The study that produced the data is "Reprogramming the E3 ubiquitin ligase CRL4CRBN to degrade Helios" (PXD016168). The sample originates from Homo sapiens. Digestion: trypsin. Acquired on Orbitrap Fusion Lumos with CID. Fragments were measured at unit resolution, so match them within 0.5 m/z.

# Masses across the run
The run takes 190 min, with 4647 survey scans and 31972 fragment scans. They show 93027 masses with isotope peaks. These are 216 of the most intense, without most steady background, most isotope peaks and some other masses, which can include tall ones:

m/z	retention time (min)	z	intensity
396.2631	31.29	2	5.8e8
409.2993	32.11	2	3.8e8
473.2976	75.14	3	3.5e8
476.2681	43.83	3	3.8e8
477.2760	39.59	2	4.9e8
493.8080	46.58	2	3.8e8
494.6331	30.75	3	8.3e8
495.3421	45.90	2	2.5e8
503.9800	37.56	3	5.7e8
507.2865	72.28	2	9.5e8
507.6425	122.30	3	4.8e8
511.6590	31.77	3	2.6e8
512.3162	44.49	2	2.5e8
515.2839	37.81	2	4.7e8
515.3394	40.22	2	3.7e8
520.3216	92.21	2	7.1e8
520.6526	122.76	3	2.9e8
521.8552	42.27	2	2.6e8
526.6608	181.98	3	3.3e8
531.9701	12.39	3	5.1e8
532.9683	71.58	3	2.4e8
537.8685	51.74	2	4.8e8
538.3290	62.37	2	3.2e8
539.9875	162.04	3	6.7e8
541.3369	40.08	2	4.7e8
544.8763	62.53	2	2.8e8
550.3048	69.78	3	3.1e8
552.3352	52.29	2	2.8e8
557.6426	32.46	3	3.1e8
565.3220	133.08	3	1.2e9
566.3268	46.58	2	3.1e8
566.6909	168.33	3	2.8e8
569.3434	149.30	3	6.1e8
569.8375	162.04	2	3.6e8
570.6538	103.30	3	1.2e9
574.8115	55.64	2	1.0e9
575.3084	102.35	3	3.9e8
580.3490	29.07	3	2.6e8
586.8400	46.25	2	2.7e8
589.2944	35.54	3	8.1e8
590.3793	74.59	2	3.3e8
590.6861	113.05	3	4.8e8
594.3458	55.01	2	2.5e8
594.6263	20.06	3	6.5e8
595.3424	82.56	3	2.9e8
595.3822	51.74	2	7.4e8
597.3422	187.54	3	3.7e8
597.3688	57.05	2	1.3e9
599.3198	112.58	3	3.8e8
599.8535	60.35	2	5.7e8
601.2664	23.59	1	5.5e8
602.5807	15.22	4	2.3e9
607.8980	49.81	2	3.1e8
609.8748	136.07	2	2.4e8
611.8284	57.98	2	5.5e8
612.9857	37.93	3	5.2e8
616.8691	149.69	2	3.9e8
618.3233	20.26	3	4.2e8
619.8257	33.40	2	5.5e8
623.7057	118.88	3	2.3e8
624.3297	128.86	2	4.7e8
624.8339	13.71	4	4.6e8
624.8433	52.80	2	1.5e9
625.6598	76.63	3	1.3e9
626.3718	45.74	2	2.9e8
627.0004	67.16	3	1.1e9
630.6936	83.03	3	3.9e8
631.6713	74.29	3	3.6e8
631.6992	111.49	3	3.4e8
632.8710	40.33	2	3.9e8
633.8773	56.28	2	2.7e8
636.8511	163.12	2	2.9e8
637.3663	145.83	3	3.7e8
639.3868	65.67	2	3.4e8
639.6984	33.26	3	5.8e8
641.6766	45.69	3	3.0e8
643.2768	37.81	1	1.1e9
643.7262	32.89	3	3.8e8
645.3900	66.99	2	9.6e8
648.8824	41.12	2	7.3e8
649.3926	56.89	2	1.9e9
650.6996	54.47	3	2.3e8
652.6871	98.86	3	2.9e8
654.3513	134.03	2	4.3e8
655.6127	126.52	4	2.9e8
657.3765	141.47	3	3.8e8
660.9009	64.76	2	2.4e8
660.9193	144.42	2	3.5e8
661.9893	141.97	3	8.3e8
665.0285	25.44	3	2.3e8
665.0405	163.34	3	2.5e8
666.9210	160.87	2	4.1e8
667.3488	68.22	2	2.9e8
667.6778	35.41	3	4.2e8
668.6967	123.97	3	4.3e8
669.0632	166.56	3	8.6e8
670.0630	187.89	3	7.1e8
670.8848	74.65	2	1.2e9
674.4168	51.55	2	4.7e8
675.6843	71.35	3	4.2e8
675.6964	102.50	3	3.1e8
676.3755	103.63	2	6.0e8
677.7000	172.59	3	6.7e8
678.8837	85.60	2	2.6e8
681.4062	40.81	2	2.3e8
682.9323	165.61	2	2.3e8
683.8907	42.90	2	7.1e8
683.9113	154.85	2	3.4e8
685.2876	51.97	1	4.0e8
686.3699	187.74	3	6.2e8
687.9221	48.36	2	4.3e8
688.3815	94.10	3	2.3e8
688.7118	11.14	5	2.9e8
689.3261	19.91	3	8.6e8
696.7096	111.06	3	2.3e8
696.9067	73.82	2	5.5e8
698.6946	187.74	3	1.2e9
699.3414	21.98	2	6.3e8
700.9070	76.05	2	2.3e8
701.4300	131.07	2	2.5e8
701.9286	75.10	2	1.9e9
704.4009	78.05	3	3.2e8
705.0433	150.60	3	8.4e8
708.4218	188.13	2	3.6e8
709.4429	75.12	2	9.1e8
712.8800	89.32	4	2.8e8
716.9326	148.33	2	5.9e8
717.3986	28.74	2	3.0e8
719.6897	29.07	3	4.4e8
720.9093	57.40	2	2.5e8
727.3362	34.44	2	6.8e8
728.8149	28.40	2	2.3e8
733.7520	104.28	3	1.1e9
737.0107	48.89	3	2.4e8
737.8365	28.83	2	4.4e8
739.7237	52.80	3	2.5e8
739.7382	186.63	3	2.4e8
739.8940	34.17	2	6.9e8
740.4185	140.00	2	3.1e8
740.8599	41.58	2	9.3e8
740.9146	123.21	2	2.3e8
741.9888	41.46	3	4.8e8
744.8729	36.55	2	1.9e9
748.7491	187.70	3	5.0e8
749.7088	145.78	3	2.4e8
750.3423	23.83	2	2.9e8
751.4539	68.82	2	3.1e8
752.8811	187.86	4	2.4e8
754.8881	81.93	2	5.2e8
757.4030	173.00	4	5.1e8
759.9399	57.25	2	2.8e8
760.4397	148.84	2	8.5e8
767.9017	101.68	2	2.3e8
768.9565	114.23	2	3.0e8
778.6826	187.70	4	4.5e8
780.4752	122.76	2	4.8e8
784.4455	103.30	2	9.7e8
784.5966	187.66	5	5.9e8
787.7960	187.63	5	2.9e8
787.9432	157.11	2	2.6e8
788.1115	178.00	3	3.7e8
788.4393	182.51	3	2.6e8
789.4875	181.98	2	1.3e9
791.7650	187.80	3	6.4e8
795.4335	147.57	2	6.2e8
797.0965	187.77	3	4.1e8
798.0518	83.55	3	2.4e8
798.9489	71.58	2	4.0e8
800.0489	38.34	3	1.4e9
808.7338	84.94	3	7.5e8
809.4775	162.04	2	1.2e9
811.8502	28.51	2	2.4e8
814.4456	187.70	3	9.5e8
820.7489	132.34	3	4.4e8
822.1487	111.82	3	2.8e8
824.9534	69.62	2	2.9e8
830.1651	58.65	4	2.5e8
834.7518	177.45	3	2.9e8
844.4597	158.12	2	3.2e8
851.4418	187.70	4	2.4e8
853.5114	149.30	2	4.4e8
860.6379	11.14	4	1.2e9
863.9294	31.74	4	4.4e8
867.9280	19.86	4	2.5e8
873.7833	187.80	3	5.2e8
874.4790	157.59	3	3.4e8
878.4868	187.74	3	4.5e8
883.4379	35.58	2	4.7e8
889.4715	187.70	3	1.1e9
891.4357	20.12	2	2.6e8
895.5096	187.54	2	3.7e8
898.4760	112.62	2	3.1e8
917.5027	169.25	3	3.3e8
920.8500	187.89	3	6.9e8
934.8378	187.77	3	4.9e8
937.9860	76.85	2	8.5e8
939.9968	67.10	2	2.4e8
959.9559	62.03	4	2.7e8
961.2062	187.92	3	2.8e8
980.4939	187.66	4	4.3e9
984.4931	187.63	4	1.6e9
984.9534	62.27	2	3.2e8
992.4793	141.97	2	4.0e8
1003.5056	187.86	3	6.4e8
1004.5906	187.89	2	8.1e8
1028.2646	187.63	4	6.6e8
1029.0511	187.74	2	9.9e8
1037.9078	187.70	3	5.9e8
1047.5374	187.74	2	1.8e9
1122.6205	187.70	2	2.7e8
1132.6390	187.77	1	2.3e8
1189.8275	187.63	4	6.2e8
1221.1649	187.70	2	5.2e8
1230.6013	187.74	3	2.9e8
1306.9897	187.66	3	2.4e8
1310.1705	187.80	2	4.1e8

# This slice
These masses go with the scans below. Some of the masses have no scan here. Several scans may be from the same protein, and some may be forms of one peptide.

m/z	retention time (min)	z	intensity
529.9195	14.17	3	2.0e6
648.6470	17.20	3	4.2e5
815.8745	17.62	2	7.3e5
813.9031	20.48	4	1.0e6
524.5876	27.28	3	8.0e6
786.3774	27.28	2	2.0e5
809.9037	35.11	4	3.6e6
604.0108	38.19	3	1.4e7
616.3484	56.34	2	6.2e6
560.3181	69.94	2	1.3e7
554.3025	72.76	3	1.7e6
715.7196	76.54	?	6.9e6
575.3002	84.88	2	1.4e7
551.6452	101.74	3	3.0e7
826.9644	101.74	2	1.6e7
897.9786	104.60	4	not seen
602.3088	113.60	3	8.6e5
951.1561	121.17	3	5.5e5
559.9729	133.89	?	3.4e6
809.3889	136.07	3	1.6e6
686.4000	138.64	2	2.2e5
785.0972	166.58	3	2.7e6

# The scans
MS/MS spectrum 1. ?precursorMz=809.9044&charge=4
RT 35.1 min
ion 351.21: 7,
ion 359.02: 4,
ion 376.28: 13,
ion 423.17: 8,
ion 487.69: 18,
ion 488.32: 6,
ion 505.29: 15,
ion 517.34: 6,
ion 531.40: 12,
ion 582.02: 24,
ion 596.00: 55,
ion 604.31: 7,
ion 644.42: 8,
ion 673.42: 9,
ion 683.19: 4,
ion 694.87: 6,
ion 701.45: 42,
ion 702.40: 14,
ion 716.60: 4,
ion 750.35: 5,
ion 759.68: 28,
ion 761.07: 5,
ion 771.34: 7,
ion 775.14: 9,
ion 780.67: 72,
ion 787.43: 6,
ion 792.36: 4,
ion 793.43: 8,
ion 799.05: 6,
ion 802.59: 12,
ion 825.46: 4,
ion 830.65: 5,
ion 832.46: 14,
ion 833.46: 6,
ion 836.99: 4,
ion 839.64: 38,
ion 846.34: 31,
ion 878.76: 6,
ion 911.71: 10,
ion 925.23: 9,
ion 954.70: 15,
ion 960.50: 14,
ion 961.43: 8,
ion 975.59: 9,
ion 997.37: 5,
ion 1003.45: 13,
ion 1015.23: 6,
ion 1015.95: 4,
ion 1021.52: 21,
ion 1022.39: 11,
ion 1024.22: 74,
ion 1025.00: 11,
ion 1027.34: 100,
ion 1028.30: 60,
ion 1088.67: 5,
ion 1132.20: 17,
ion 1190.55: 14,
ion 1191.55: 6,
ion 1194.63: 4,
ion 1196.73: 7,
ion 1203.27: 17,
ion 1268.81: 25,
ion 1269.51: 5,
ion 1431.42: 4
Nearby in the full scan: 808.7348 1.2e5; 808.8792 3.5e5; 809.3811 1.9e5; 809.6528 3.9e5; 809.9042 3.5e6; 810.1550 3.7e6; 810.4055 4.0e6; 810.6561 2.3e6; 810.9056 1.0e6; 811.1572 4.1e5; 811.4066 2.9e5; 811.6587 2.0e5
What each peak is:
m/z 376.28: y1
m/z 505.29: y2
m/z 604.31: y3
m/z 701.45: y4
m/z 351.21: y4(2+)
m/z 832.46: y5
m/z 780.67: y11(2+)
m/z 925.23: y13(2+)
m/z 975.59: y14(2+)
m/z 1024.22: y15(2+)
m/z 1088.67: y16(2+)
m/z 1132.20: y17(2+)
m/z 1196.73: y18(2+)
m/z 960.50: y20(3+)
m/z 423.17: b3(2+)
m/z 487.69: b4(2+)
m/z 531.40: b5(2+)
m/z 1190.55: b6
m/z 596.00: b6(2+)
m/z 644.42: b7(2+)
m/z 694.87: b8(2+)
m/z 775.14: b9(2+)
m/z 839.64: b10(2+)
m/z 673.42: b13(3+)
m/z 759.68: b15(3+)
m/z 1203.27: b16(2+)
m/z 802.59: b16(3+)
m/z 1268.81: b17(2+)
m/z 846.34: b17(3+)
m/z 911.71: b19(3+)
m/z 771.34: y11-H2O(2+)
m/z 702.40: y4 iso1
m/z 833.46: y5 iso1
m/z 1191.55: b6 iso1
Leading candidate: [TMT6plex]-EK[TMT6plex]EESEPTC[Carbamidomethyl]EPSREEEMPVEK[TMT6plex] 99%
Source protein: Zinc finger and BTB domain-containing protein 24 (ZBTB24, O43167)

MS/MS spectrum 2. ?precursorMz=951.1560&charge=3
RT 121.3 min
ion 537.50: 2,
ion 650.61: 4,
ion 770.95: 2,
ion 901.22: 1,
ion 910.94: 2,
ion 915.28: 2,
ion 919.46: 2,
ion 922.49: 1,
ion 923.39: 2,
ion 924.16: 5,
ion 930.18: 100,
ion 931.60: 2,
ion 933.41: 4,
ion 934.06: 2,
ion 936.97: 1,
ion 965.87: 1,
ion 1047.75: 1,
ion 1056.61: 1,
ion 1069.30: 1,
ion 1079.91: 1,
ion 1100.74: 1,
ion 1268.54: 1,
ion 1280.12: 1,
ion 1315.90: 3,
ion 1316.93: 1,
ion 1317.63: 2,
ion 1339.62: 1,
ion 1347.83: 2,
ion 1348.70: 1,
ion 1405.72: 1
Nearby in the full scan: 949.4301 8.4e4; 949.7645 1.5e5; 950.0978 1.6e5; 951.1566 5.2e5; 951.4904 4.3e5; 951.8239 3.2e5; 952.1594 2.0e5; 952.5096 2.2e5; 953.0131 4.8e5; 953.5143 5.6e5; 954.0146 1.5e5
What each peak is:
m/z 650.61: b10(2+)
Leading candidate: [TMT6plex]-STFSPAPRPEM[Oxidation]PGTVEVESTFLAR 90%
Source protein: PHD finger protein 3 (PHF3, Q92576)

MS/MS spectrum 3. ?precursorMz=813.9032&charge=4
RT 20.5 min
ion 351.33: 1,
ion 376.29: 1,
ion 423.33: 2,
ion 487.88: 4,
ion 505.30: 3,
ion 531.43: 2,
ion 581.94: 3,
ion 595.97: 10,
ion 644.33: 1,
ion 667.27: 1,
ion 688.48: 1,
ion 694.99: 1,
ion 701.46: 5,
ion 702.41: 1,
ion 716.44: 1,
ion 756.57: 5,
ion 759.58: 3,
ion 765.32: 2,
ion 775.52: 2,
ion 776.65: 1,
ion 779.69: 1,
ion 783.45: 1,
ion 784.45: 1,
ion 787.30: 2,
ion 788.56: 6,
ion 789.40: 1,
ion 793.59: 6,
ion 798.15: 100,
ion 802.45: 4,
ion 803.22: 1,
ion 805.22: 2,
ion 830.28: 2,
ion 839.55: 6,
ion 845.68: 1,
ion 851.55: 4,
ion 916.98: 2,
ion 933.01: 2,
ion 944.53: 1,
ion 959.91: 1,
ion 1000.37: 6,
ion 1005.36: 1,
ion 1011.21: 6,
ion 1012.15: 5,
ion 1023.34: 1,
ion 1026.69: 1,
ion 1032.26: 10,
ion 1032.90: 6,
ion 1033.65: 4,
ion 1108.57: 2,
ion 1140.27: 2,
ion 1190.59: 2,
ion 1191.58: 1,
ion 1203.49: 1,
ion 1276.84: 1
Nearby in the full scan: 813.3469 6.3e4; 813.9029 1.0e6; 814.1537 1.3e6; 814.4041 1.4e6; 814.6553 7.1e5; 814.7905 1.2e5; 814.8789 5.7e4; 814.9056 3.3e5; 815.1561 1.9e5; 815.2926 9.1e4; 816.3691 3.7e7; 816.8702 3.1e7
Against scan 1, this peptide measures about 16.00 Da heavier. The peaks in common include scan 1's b6(2+), b10(2+), b15(3+), y2 and y4. Shifted by that mass, divided by the ion's charge: that scan's b17(3+) to 851.55, y11(2+) to 788.56, y15(2+) to 1032.26.
What each peak is:
m/z 505.30: y2
m/z 701.46: y4
m/z 788.56: y11(2+)
m/z 1032.26: y15(2+)
m/z 595.97: b6(2+)
m/z 839.55: b10(2+)
m/z 759.58: b15(3+)
m/z 851.55: b17(3+)
m/z 1033.65: a5
m/z 702.41: y4 iso1
Leading candidate: [TMT6plex]-EK[TMT6plex]EESEPTC[Carbamidomethyl]EPSREEEM[Oxidation]PVEK[TMT6plex] 99%
Source protein: Zinc finger and BTB domain-containing protein 24 (ZBTB24, O43167)

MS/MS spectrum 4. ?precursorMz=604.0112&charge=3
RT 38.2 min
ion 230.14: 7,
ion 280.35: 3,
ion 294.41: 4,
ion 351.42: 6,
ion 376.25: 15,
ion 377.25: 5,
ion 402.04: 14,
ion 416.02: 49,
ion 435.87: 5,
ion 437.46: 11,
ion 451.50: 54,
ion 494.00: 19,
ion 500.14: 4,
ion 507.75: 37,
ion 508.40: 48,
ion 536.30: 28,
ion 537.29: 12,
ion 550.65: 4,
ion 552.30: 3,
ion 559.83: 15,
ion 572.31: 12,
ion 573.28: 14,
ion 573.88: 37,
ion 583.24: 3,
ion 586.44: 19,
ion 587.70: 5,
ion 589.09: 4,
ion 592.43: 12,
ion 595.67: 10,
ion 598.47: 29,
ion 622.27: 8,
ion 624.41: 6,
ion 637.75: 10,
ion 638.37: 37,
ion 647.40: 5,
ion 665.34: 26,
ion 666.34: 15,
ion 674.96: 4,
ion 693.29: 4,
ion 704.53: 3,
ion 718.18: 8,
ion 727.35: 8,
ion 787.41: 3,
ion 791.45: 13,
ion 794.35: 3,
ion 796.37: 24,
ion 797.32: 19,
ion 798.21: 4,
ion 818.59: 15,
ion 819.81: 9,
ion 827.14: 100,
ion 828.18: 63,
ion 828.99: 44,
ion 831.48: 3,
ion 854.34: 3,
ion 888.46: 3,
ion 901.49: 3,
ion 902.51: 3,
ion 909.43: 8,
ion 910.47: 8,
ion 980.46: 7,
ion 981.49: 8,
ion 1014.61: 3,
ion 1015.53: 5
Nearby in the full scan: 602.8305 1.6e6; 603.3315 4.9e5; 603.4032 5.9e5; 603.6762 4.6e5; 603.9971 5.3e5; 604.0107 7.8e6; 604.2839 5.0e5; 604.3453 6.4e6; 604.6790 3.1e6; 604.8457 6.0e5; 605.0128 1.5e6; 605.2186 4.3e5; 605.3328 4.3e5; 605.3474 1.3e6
What each peak is:
m/z 376.25: y1
m/z 536.30: y2
m/z 665.34: y3
m/z 796.37: y4
m/z 909.43: y5
m/z 980.46: y6
m/z 351.42: b2(2+)
m/z 416.02: b3(2+)
m/z 901.49: b4
m/z 451.50: b4(2+)
m/z 1014.61: b5
m/z 507.75: b5(2+)
m/z 573.28: b6(2+)
m/z 637.75: b7(2+)
m/z 647.40: y3-H2O
m/z 377.25: y1 iso1
m/z 537.29: y2 iso1
Leading candidate: [TMT6plex]-K[TMT6plex]NEALMEC[Carbamidomethyl]K[TMT6plex] 99%
Source protein: PHD finger protein 3 (PHF3, Q92576)

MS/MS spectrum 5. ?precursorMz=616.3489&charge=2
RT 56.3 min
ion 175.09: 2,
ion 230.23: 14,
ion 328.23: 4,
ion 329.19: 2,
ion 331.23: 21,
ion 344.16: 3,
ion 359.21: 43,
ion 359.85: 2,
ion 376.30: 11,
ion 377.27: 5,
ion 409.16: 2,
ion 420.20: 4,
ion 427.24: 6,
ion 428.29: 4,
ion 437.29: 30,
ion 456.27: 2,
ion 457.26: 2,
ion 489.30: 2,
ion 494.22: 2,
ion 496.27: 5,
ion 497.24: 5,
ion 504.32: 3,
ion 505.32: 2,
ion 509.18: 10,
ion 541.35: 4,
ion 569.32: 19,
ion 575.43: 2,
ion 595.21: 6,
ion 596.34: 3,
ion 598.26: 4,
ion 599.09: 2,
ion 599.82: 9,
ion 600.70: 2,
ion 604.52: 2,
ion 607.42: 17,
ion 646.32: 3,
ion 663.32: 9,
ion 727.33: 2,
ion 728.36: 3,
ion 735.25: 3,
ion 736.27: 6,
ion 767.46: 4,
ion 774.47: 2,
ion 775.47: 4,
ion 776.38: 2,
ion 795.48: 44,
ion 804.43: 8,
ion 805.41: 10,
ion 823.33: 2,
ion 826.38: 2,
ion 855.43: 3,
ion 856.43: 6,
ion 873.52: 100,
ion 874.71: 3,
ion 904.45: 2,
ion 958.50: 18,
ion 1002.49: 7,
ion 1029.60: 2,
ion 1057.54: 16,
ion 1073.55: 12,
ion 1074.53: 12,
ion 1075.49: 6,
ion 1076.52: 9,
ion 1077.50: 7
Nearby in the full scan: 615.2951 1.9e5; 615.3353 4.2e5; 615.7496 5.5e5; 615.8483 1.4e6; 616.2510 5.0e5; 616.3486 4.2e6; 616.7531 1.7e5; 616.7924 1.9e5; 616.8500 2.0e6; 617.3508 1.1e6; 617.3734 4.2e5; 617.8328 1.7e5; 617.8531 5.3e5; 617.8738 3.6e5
What each peak is:
m/z 175.09: y1
m/z 437.29: y3
m/z 663.32: y5
m/z 873.52: y7
m/z 359.21: b1
m/z 456.27: b2
m/z 569.32: b3
m/z 795.48: b5
m/z 958.50: b6
m/z 1057.54: b7
m/z 420.20: y3-NH3
m/z 646.32: y5-NH3
m/z 855.43: y7-H2O
m/z 856.43: y7-NH3
m/z 331.23: a1
m/z 541.35: a3
m/z 767.46: a5
m/z 1029.60: a7
m/z 607.42: p-H2O(2+)
m/z 874.71: y7 iso1
Leading candidate: [TMT6plex]-EPLPEYVR 99%
Source protein: RNA-binding protein NOB1 (NOB1, Q9ULX3)

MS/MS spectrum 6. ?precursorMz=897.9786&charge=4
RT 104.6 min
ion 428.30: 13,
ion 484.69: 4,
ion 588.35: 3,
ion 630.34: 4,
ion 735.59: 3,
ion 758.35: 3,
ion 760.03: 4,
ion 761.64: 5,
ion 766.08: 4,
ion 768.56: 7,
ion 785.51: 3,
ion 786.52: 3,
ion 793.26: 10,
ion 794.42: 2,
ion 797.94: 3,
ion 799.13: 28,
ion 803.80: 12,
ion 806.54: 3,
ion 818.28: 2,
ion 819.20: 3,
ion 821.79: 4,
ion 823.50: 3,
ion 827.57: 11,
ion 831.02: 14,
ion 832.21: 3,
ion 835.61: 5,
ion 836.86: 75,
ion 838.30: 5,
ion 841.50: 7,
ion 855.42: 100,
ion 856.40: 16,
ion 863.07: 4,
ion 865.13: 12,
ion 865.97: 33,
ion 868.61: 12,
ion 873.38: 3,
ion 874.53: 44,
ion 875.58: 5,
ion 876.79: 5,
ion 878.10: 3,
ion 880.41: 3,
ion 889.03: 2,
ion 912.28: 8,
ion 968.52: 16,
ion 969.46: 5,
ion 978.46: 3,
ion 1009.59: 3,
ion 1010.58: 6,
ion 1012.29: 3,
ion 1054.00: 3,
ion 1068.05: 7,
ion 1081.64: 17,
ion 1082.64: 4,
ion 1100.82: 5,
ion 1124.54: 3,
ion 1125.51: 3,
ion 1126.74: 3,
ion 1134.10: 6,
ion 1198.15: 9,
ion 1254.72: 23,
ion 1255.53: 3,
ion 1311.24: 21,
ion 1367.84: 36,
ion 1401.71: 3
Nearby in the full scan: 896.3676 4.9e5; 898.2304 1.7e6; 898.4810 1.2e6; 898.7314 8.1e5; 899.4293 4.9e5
What each peak is:
m/z 630.34: y5
m/z 758.35: y6
m/z 855.42: y7
m/z 428.30: y7(2+)
m/z 968.52: y8
m/z 1081.64: y9
m/z 878.10: y15(2+)
m/z 823.50: b7
m/z 803.80: b12(2+)
m/z 1010.58: b16(2+)
m/z 1134.10: b18(2+)
m/z 1198.15: b19(2+)
m/z 799.13: b19(3+)
m/z 1254.72: b20(2+)
m/z 836.86: b20(3+)
m/z 1311.24: b21(2+)
m/z 874.53: b21(3+)
m/z 1367.84: b22(2+)
m/z 856.40: y7 iso1
m/z 969.46: y8 iso1
m/z 1082.64: y9 iso1
Leading candidate: VIC[Carbamidomethyl]ILSHPIK[TMT6plex]NTNDANSC[Carbamidomethyl]QIIIPQNQVNR 99%
Source protein: Rab GDP dissociation inhibitor beta (GDI2, P50395)

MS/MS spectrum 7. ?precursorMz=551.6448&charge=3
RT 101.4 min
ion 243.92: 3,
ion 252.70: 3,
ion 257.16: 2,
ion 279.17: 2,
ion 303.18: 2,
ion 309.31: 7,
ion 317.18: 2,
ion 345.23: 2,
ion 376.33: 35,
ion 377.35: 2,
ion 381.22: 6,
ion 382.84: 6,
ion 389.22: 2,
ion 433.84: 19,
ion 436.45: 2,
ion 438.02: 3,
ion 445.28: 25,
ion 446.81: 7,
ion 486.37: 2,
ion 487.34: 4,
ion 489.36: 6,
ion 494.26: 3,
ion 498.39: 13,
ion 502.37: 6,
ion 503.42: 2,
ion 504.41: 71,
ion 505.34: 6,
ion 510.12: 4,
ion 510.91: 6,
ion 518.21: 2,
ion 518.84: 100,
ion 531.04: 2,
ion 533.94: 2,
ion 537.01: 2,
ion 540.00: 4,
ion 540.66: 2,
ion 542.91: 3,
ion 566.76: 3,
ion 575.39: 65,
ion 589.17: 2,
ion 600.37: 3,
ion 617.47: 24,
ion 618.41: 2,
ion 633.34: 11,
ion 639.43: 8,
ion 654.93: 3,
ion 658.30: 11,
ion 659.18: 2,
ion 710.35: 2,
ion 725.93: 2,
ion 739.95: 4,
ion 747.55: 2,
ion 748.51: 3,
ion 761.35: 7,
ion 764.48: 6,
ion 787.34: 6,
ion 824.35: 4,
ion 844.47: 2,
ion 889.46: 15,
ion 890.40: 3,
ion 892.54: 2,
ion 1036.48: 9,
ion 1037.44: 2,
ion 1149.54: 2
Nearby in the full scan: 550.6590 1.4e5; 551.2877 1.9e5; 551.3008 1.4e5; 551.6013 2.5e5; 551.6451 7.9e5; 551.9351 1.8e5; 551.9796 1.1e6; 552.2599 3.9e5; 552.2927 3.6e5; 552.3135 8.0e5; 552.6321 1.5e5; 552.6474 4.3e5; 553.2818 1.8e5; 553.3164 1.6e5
What each peak is:
m/z 376.33: y1
m/z 504.41: y2
m/z 252.70: y2(2+)
m/z 617.47: y3
m/z 309.31: y3(2+)
m/z 764.48: y4
m/z 382.84: y4(2+)
m/z 892.54: y5
m/z 446.81: y5(2+)
m/z 510.91: y6(2+)
m/z 502.37: b3
m/z 633.34: b4
m/z 761.35: b5
m/z 381.22: b5(2+)
m/z 889.46: b6
m/z 445.28: b6(2+)
m/z 1036.48: b7
m/z 518.84: b7(2+)
m/z 1149.54: b8
m/z 575.39: b8(2+)
m/z 639.43: b9(2+)
m/z 486.37: y2-H2O
m/z 487.34: y2-NH3
m/z 600.37: y3-NH3
m/z 377.35: y1 iso1
m/z 503.42: b3 iso1
m/z 505.34: y2 iso1
m/z 618.41: y3 iso1
m/z 890.40: b6 iso1
m/z 1037.44: b7 iso1
Leading candidate: [TMT6plex]-GNTMQQFLQK[TMT6plex] 99%
Source protein: Protein FAM50A (FAM50A, Q14320)

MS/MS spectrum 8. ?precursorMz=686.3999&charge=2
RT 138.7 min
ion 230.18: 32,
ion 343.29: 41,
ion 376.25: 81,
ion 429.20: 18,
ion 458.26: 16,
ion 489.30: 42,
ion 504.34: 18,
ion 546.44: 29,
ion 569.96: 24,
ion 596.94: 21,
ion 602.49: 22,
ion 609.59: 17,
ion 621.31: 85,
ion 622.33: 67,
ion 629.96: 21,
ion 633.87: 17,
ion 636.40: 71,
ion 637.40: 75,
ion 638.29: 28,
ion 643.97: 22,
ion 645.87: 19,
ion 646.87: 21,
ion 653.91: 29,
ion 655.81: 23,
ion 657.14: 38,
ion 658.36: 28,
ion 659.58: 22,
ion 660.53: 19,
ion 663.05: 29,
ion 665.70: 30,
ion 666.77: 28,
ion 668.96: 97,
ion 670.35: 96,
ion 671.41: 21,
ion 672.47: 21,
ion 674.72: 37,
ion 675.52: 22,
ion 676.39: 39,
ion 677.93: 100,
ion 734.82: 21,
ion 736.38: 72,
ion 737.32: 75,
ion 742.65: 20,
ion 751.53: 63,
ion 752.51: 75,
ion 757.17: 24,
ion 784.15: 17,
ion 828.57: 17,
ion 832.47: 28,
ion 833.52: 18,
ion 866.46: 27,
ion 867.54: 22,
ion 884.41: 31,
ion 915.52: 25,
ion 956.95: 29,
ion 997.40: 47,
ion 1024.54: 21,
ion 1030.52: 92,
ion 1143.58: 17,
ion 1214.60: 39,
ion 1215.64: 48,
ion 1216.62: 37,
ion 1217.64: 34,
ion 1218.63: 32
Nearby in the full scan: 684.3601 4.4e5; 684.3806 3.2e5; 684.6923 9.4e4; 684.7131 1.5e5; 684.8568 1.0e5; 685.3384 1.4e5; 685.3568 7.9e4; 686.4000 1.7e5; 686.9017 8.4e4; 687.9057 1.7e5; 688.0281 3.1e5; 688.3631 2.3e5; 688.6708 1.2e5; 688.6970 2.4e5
What each peak is:
m/z 376.25: y1
m/z 489.30: y2
m/z 636.40: y3
m/z 751.53: y4
m/z 866.46: y5
m/z 343.29: b1
m/z 621.31: b3
m/z 736.38: b4
Leading candidate: [TMT6plex]-IYDDFLK[TMT6plex] 99%
Source protein: PCNA-interacting partner (PARPBP, Q9NWS1)

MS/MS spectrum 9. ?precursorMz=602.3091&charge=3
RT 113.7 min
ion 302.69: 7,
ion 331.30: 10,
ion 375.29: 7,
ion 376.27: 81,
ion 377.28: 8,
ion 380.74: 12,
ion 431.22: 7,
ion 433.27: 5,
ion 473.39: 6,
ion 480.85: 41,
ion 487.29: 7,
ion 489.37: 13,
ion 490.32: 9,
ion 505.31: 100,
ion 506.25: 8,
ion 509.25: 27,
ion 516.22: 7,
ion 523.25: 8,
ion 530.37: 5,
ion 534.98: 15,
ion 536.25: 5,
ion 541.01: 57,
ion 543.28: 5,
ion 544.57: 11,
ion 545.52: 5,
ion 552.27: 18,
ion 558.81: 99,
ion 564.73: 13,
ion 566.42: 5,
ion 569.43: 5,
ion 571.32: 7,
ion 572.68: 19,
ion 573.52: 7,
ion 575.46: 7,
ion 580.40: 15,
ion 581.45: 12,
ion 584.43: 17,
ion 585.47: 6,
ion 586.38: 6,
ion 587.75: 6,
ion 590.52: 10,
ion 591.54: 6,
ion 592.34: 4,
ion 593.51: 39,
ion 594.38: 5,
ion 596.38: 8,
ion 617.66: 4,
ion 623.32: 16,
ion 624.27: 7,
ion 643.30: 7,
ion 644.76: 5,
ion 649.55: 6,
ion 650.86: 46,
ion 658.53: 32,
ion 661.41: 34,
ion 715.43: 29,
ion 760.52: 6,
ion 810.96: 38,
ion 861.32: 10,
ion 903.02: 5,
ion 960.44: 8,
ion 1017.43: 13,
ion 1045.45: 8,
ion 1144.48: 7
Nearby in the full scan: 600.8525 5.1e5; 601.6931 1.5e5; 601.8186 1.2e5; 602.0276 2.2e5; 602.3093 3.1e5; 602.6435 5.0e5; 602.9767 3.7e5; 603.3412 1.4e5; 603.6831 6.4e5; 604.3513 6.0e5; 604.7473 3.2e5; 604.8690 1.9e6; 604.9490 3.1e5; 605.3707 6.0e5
What each peak is:
m/z 376.27: y1
m/z 505.31: y2
m/z 302.69: y3(2+)
m/z 661.41: y4
m/z 331.30: y4(2+)
m/z 760.52: y5
m/z 380.74: y5(2+)
m/z 810.96: y13(2+)
m/z 571.32: b5
m/z 1045.45: b10
m/z 523.25: b10(2+)
m/z 1144.48: b11
m/z 572.68: b11(2+)
m/z 650.86: b13(2+)
m/z 715.43: b14(2+)
m/z 487.29: y2-H2O
m/z 643.30: y4-H2O
m/z 580.40: y9-H2O(2+)
m/z 596.38: p-H2O(3+)
m/z 377.28: y1 iso1
m/z 506.25: y2 iso1
Leading candidate: [Acetyl]-AAPC[Carbamidomethyl]EGQAFAVGVEK[TMT6plex] 99%
Source protein: Zinc finger C3HC-type protein 1 (ZC3HC1, Q86WB0)

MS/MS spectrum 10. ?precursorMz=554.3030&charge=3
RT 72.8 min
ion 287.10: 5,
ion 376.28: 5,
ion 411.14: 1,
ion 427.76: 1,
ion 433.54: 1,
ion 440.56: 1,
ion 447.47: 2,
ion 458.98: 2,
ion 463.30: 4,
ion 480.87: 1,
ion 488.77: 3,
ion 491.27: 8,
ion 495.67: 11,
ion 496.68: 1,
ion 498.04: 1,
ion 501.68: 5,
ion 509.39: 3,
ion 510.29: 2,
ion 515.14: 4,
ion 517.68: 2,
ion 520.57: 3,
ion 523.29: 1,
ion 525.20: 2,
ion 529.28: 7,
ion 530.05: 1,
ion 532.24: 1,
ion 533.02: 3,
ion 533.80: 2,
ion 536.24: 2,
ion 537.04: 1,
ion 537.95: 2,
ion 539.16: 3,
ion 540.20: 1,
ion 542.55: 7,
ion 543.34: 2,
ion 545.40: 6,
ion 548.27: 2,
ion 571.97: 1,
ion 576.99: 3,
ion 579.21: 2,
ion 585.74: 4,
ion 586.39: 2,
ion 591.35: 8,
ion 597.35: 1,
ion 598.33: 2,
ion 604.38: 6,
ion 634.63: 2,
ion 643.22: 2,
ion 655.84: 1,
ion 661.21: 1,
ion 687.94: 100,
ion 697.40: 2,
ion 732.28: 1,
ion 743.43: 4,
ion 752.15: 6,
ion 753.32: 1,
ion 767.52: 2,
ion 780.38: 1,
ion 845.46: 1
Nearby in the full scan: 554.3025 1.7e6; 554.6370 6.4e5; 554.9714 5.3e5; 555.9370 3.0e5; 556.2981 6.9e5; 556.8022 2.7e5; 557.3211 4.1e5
What each peak is:
m/z 376.28: y1
m/z 491.27: y2
m/z 604.38: y3
m/z 509.39: y6(2+)
m/z 687.94: y9(2+)
m/z 752.15: y10(2+)
m/z 287.10: b3
m/z 529.28: b9(2+)
m/z 585.74: b10(2+)
m/z 643.22: b11(2+)
m/z 495.67: y10-H2O(3+)
Leading candidate: TGQPM[Oxidation]IHIYLDK[TMT6plex] 99%
Source protein: RNA-binding protein EWS (EWSR1, Q01844)

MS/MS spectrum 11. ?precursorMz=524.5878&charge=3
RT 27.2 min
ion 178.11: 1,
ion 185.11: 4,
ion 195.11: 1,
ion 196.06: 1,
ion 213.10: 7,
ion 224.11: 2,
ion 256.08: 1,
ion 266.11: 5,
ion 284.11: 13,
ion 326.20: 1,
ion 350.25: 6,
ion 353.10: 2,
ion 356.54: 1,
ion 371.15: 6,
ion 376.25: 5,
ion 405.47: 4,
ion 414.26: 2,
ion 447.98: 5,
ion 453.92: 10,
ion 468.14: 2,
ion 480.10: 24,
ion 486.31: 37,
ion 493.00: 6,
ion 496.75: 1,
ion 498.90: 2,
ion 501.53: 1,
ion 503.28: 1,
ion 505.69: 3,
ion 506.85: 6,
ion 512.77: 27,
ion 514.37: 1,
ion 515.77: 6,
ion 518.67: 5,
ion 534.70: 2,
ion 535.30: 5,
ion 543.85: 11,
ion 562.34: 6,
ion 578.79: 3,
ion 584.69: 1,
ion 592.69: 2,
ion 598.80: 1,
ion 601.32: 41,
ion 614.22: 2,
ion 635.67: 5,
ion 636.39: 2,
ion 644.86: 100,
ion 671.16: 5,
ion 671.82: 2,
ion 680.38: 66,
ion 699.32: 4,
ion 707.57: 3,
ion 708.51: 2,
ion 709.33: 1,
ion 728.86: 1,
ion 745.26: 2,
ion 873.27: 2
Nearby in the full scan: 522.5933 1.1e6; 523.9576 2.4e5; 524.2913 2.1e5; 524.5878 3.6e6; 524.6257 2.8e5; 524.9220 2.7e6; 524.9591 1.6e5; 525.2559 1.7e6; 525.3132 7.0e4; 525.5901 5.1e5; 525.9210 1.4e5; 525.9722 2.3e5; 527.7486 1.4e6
What each peak is:
m/z 376.25: y1
m/z 562.34: y2
m/z 699.32: y3
m/z 350.25: y3(2+)
m/z 414.26: y4(2+)
m/z 480.10: y5(2+)
m/z 543.85: y6(2+)
m/z 601.32: y7(2+)
m/z 644.86: y8(2+)
m/z 680.38: y9(2+)
m/z 453.92: y9(3+)
m/z 213.10: b2
m/z 284.11: b3
m/z 371.15: b4
m/z 614.22: b6
m/z 745.26: b7
m/z 505.69: b9(2+)
m/z 266.11: b3-H2O
m/z 353.10: b4-H2O
m/z 468.14: b5-H2O
m/z 185.11: a2
m/z 486.31: y10(3+) or b5
Leading candidate: DPASDQMQHWK[TMT6plex] 99%
Source protein: Catalase (CAT, P04040)

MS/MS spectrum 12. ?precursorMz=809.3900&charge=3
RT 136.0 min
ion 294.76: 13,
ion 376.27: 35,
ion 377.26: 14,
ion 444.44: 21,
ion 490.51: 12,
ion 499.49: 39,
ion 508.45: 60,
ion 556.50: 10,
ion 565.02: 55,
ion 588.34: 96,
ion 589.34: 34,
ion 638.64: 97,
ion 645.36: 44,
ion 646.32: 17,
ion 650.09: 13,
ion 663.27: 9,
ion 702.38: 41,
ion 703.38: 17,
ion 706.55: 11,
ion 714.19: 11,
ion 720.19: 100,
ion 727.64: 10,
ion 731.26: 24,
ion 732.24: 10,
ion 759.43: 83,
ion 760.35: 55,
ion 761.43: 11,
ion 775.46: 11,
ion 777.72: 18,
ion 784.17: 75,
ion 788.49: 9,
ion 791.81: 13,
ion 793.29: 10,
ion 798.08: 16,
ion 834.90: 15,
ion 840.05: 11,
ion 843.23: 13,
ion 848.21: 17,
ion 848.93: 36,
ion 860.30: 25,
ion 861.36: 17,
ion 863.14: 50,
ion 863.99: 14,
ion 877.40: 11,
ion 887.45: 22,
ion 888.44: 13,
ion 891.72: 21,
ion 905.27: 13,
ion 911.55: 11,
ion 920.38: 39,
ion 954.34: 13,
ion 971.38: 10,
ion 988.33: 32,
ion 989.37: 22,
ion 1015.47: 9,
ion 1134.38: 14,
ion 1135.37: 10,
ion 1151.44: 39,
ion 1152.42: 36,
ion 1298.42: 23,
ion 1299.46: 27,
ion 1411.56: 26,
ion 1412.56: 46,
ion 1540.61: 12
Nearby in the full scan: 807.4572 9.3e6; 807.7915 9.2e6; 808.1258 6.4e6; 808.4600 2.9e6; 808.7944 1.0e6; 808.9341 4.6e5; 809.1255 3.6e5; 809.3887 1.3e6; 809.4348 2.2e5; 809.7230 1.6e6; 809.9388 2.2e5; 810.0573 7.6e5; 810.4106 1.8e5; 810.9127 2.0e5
What each peak is:
m/z 376.27: y1
m/z 588.34: y3
m/z 294.76: y3(2+)
m/z 645.36: y4
m/z 702.38: y5
m/z 759.43: y6
m/z 887.45: y7
m/z 444.44: y7(2+)
m/z 1015.47: y8
m/z 508.45: y8(2+)
m/z 565.02: y9(2+)
m/z 638.64: y10(2+)
m/z 720.19: y11(2+)
m/z 784.17: y12(2+)
m/z 848.93: y13(2+)
m/z 905.27: y14(2+)
m/z 731.26: b6
m/z 860.30: b7
m/z 988.33: b8
m/z 1151.44: b9
m/z 1298.42: b10
m/z 650.09: b10(2+)
m/z 1411.56: b11
m/z 706.55: b11(2+)
m/z 863.14: b14(2+)
m/z 891.72: b15(2+)
m/z 920.38: b16(2+)
m/z 714.19: b6-NH3
m/z 843.23: b7-NH3
m/z 971.38: b8-NH3
m/z 1134.38: b9-NH3
m/z 589.34: y3 iso1
m/z 646.32: y4 iso1
m/z 703.38: y5 iso1
m/z 732.24: b6 iso1
m/z 861.36: b7 iso1
m/z 888.44: y7 iso1
m/z 989.37: b8 iso1
m/z 1135.37: b9-NH3 iso1
Leading candidate: IDC[Carbamidomethyl]DNLEQYFIQQGGGPDK[TMT6plex] 99%
Source protein: ATP-dependent RNA helicase DDX1 (DDX1, Q92499)

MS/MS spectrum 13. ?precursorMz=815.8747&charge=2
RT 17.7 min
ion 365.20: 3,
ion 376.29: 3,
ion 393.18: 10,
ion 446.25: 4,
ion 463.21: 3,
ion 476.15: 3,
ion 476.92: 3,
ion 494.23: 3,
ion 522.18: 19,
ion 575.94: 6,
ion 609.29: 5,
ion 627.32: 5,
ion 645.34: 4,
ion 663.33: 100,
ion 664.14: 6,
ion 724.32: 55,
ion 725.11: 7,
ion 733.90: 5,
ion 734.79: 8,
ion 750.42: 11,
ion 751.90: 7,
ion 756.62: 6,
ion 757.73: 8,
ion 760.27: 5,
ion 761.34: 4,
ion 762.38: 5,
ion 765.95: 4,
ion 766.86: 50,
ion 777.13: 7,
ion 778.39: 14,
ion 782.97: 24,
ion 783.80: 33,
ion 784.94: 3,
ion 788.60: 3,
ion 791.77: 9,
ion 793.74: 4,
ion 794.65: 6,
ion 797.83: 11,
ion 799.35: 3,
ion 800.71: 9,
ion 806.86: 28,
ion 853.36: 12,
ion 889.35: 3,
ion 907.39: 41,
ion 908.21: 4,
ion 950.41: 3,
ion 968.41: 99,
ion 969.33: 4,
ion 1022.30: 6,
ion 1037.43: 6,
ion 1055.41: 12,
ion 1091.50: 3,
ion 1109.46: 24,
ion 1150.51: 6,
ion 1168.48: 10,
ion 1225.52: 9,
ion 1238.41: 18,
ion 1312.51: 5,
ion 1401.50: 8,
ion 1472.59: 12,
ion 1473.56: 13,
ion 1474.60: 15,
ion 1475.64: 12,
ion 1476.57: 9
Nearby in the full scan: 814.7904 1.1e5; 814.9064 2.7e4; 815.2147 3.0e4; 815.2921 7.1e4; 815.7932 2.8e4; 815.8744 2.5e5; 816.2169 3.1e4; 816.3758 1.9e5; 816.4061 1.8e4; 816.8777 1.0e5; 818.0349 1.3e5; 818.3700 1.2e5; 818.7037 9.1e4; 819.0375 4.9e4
What each peak is:
m/z 463.21: y5
m/z 663.33: y7
m/z 778.39: y8
m/z 907.39: y9
m/z 1022.30: y10
m/z 1109.46: y11
m/z 1238.41: y12
m/z 393.18: b1
m/z 522.18: b2
m/z 609.29: b3
m/z 724.32: b4
m/z 853.36: b5
m/z 968.41: b6
m/z 1055.41: b7
m/z 1168.48: b8
m/z 1225.52: b9
m/z 1312.51: b10
m/z 446.25: y5-NH3
m/z 645.34: y7-H2O
m/z 760.27: y8-H2O
m/z 889.35: y9-H2O
m/z 1091.50: y11-H2O
m/z 950.41: b6-H2O
m/z 1037.43: b7-H2O
m/z 1150.51: b8-H2O
m/z 365.20: a1
m/z 494.23: a2
m/z 806.86: p-H2O(2+)
m/z 664.14: y7 iso1
m/z 908.21: y9 iso1
m/z 969.33: b6 iso1
Leading candidate: [TMT6plex]-YESDEDSLGSSGR 99%
Source protein: Eukaryotic elongation factor 2 kinase (EEF2K, O00418)

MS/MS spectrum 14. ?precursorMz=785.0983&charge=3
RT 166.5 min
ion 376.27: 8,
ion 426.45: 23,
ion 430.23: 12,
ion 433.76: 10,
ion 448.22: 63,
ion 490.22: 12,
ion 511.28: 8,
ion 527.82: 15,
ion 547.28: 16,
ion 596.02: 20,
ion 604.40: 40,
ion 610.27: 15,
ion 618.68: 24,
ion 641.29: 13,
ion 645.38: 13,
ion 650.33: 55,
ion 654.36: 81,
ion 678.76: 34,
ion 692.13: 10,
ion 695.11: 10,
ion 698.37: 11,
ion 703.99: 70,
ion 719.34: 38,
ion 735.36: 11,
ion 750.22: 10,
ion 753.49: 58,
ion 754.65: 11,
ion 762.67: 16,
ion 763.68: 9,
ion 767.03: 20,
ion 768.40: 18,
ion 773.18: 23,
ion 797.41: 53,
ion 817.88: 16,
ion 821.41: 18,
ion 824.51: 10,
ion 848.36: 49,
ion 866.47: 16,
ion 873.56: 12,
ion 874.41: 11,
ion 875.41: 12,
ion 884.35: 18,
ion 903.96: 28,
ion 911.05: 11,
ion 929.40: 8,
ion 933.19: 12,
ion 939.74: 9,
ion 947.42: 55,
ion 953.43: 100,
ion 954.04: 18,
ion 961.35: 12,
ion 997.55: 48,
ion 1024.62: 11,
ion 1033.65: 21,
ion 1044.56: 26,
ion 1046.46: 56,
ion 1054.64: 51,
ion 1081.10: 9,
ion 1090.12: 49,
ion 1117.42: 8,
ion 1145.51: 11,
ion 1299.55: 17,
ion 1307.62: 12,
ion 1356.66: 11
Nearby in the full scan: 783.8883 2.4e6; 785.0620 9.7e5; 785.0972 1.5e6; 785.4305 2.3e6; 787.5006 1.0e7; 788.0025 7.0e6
What each peak is:
m/z 448.22: y3
m/z 547.28: y4
m/z 604.40: y5
m/z 719.34: y6
m/z 848.36: y7
m/z 947.42: y8
m/z 1046.46: y9
m/z 1145.51: y10
m/z 1299.55: y12
m/z 650.33: y12(2+)
m/z 1356.66: y13
m/z 678.76: y13(2+)
m/z 735.36: y14(2+)
m/z 430.23: b2
m/z 698.37: b5
m/z 797.41: b6
m/z 884.35: b7
m/z 997.55: b8
m/z 1054.64: b9
m/z 1307.62: b12
m/z 654.36: b12(2+)
m/z 703.99: b13(2+)
m/z 753.49: b14(2+)
m/z 817.88: b15(2+)
m/z 875.41: b16(2+)
m/z 903.96: b17(2+)
m/z 953.43: b18(2+)
m/z 1033.65: b19(2+)
m/z 1090.12: b20(2+)
m/z 929.40: y8-H2O
m/z 596.02: b11-H2O(2+)
m/z 645.38: b12-H2O(2+)
m/z 695.11: b13-H2O(2+)
m/z 1024.62: b19-H2O(2+)
m/z 1081.10: b20-H2O(2+)
m/z 866.47: b7-H2O or b16-H2O(2+)
Leading candidate: [TMT6plex]-SIGPNVSLGPGVVVEDGVC[Carbamidomethyl]IR 99%
Source protein: Mannose-1-phosphate guanylyltransferase catalytic subunit beta (GMPPB, Q9Y5P6)

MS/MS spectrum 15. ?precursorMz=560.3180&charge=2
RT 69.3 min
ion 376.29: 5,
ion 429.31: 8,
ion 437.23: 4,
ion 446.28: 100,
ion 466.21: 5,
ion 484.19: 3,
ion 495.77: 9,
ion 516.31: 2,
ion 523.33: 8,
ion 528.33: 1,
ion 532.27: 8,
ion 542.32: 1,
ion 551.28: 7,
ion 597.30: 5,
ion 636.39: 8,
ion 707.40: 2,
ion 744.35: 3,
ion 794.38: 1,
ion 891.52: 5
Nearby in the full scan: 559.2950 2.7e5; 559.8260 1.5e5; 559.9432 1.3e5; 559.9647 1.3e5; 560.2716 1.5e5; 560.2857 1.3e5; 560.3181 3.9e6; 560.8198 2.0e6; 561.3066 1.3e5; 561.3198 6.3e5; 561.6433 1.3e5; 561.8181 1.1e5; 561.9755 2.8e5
What each peak is:
m/z 376.29: y1
m/z 523.33: y2
m/z 636.39: y3
m/z 707.40: y4
m/z 891.52: y6
m/z 446.28: y6(2+)
m/z 495.77: y7(2+)
m/z 484.19: b5
m/z 597.30: b6
m/z 744.35: b7
m/z 437.23: y6-H2O(2+)
m/z 466.21: b5-H2O
m/z 551.28: p-H2O(2+)
Leading candidate: [Acetyl]-SVPSALM[Oxidation]K[TMT6plex] 99%
Source protein: Microfibrillar-associated protein 1 (MFAP1, P55081)

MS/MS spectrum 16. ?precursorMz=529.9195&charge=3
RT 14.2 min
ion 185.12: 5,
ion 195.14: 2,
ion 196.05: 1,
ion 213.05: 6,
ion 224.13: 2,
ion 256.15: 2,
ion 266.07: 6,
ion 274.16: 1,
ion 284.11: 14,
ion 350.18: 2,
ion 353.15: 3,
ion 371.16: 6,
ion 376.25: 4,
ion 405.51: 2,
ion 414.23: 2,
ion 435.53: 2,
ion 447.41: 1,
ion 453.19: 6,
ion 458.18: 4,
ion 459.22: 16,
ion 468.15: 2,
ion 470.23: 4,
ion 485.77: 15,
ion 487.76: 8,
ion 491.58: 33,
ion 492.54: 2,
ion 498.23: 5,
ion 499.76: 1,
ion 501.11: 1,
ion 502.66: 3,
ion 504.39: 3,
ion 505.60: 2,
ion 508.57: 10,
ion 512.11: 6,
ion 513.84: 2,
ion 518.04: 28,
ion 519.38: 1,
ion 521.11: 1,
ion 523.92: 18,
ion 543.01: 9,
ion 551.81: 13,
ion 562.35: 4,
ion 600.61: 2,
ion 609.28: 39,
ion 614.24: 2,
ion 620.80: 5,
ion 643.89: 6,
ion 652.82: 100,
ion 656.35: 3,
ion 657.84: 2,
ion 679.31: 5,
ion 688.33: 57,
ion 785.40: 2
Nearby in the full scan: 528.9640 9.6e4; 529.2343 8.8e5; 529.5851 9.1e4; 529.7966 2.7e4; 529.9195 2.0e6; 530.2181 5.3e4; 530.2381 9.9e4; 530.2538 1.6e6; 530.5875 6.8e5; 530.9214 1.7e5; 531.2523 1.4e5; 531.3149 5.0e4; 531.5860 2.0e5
Compared with scan 11, the neutral mass is about 16.00 Da heavier. Shared peaks include scan 11's b2, b3, b4, b6, y1, y2 and y3(2+). Shifted by that mass, divided by the ion's charge: scan 11's y5(2+) to 487.76, y6(2+) to 551.81, y7(2+) to 609.28, y8(2+) to 652.82, y9(2+) to 688.33.
What each peak is:
m/z 376.25: y1
m/z 562.35: y2
m/z 350.18: y3(2+)
m/z 487.76: y5(2+)
m/z 551.81: y6(2+)
m/z 609.28: y7(2+)
m/z 652.82: y8(2+)
m/z 688.33: y9(2+)
m/z 459.22: y9(3+)
m/z 491.58: y10(3+)
m/z 213.05: b2
m/z 284.11: b3
m/z 371.16: b4
m/z 614.24: b6
m/z 643.89: y8-H2O(2+)
m/z 679.31: y9-H2O(2+)
m/z 266.07: b3-H2O
m/z 353.15: b4-H2O
m/z 468.15: b5-H2O
m/z 185.12: a2
m/z 523.92: p-H2O(3+)
Leading candidate: DPASDQM[Oxidation]QHWK[TMT6plex] 99%
Source protein: Catalase (CAT, P04040)

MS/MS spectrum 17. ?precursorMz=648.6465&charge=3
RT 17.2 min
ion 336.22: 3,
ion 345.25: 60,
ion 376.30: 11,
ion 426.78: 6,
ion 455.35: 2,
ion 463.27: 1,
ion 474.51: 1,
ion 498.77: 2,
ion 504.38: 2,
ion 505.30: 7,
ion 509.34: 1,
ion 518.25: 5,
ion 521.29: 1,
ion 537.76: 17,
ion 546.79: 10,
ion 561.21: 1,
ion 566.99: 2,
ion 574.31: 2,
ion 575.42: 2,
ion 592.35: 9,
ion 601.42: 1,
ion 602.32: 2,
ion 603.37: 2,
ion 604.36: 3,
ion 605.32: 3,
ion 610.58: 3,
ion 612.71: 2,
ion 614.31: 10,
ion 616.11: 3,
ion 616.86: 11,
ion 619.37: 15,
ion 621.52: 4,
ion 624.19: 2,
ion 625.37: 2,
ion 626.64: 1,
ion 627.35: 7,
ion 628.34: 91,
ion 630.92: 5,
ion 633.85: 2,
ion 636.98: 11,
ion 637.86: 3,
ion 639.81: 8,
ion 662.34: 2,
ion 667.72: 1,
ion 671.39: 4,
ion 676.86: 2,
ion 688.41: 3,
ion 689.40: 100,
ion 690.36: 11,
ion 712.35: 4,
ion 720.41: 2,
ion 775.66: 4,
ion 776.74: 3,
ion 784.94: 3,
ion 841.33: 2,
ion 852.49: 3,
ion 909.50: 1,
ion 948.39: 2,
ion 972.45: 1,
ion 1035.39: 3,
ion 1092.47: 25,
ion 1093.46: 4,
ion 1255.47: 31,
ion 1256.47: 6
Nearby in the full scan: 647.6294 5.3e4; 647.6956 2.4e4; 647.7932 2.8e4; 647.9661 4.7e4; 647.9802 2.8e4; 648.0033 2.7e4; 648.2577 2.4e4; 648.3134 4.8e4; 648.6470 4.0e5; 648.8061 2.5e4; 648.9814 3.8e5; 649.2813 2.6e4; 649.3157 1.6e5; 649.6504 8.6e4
What each peak is:
m/z 376.30: y1
m/z 505.30: y2
m/z 592.35: y3
m/z 689.40: y4
m/z 852.49: y5
m/z 426.78: y5(2+)
m/z 909.50: y6
m/z 455.35: y6(2+)
m/z 498.77: y7(2+)
m/z 948.39: b7
m/z 1035.39: b8
m/z 518.25: b8(2+)
m/z 1092.47: b9
m/z 546.79: b9(2+)
m/z 537.76: b9-H2O(2+)
m/z 345.25: y4(2+) or b4(2+)
m/z 619.37: b10-H2O(2+) or y10-H2O(2+)
m/z 628.34: y10(2+) or b10(2+)
m/z 1255.47: b10 or y10
m/z 690.36: y4 iso1
m/z 1093.46: b9 iso1
Leading candidate: [TMT6plex]-ESENSGDSGYPSEK[TMT6plex] 99%
Source protein: Eukaryotic elongation factor 2 kinase (EEF2K, O00418)

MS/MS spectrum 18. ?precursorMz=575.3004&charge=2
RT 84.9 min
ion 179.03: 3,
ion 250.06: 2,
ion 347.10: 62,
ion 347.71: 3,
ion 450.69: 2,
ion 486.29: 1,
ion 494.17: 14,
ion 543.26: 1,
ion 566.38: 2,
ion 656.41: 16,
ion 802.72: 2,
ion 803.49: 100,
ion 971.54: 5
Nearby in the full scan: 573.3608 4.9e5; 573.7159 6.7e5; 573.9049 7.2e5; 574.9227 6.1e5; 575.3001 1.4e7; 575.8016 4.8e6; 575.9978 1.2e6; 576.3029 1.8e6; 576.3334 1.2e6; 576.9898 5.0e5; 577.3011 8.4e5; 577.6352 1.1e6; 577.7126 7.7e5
What each peak is:
m/z 179.03: y1
m/z 250.06: y2
m/z 347.10: y3
m/z 494.17: y4
m/z 543.26: b3
m/z 656.41: b4
m/z 803.49: b5
m/z 971.54: b7
Leading candidate: [TMT6plex]-NQALFPAC[Carbamidomethyl] 99%
Source protein: ATP-dependent RNA helicase DDX1 (DDX1, Q92499)

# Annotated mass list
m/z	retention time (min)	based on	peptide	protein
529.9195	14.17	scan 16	DPASDQM[Oxidation]QHWK[TMT6plex]	CAT
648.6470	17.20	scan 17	[TMT6plex]-ESENSGDSGYPSEK[TMT6plex]	EEF2K
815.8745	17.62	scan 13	[TMT6plex]-YESDEDSLGSSGR	EEF2K
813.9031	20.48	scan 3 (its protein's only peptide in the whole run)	[TMT6plex]-EK[TMT6plex]EESEPTC[Carbamidomethyl]EPSREEEM[Oxidation]PVEK[TMT6plex]	ZBTB24 (rests on one peptide)
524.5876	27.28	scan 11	DPASDQMQHWK[TMT6plex]	CAT
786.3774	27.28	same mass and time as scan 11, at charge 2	DPASDQMQHWK[TMT6plex]	CAT
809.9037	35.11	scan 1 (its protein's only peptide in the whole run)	[TMT6plex]-EK[TMT6plex]EESEPTC[Carbamidomethyl]EPSREEEMPVEK[TMT6plex]	ZBTB24 (rests on one peptide)
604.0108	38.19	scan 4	[TMT6plex]-K[TMT6plex]NEALMEC[Carbamidomethyl]K[TMT6plex]	PHF3
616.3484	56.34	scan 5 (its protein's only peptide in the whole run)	[TMT6plex]-EPLPEYVR	NOB1 (rests on one peptide)
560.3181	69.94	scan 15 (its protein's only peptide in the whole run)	[Acetyl]-SVPSALM[Oxidation]K[TMT6plex]	MFAP1 (rests on one peptide)
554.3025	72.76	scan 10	TGQPM[Oxidation]IHIYLDK[TMT6plex]	EWSR1
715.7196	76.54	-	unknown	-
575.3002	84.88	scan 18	[TMT6plex]-NQALFPAC[Carbamidomethyl]	DDX1
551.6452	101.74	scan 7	[TMT6plex]-GNTMQQFLQK[TMT6plex]	FAM50A
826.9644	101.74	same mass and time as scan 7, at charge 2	[TMT6plex]-GNTMQQFLQK[TMT6plex]	FAM50A
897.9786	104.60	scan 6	VIC[Carbamidomethyl]ILSHPIK[TMT6plex]NTNDANSC[Carbamidomethyl]QIIIPQNQVNR	GDI2
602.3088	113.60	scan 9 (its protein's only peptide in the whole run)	[Acetyl]-AAPC[Carbamidomethyl]EGQAFAVGVEK[TMT6plex]	ZC3HC1 (rests on one peptide)
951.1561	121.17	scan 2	[TMT6plex]-STFSPAPRPEM[Oxidation]PGTVEVESTFLAR	PHF3
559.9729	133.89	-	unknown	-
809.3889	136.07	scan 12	IDC[Carbamidomethyl]DNLEQYFIQQGGGPDK[TMT6plex]	DDX1
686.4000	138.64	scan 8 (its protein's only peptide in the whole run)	[TMT6plex]-IYDDFLK[TMT6plex]	PARPBP (rests on one peptide)
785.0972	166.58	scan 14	[TMT6plex]-SIGPNVSLGPGVVVEDGVC[Carbamidomethyl]IR	GMPPB

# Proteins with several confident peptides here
- Scans 2 and 4: 2 peptides of PHD finger protein 3 (PHF3, Q92576). These scans cover residues 269-277 and 1181-1204 of its 2039 residues.
- Scans 12 and 18: 2 peptides of ATP-dependent RNA helicase DDX1 (DDX1, Q92499). These scans cover residues 224-231 and 517-535 of its 740 residues.
- Scans 13 and 17: 2 peptides of Eukaryotic elongation factor 2 kinase (EEF2K, O00418). These scans cover residues 434-447 and 468-480 of its 725 residues.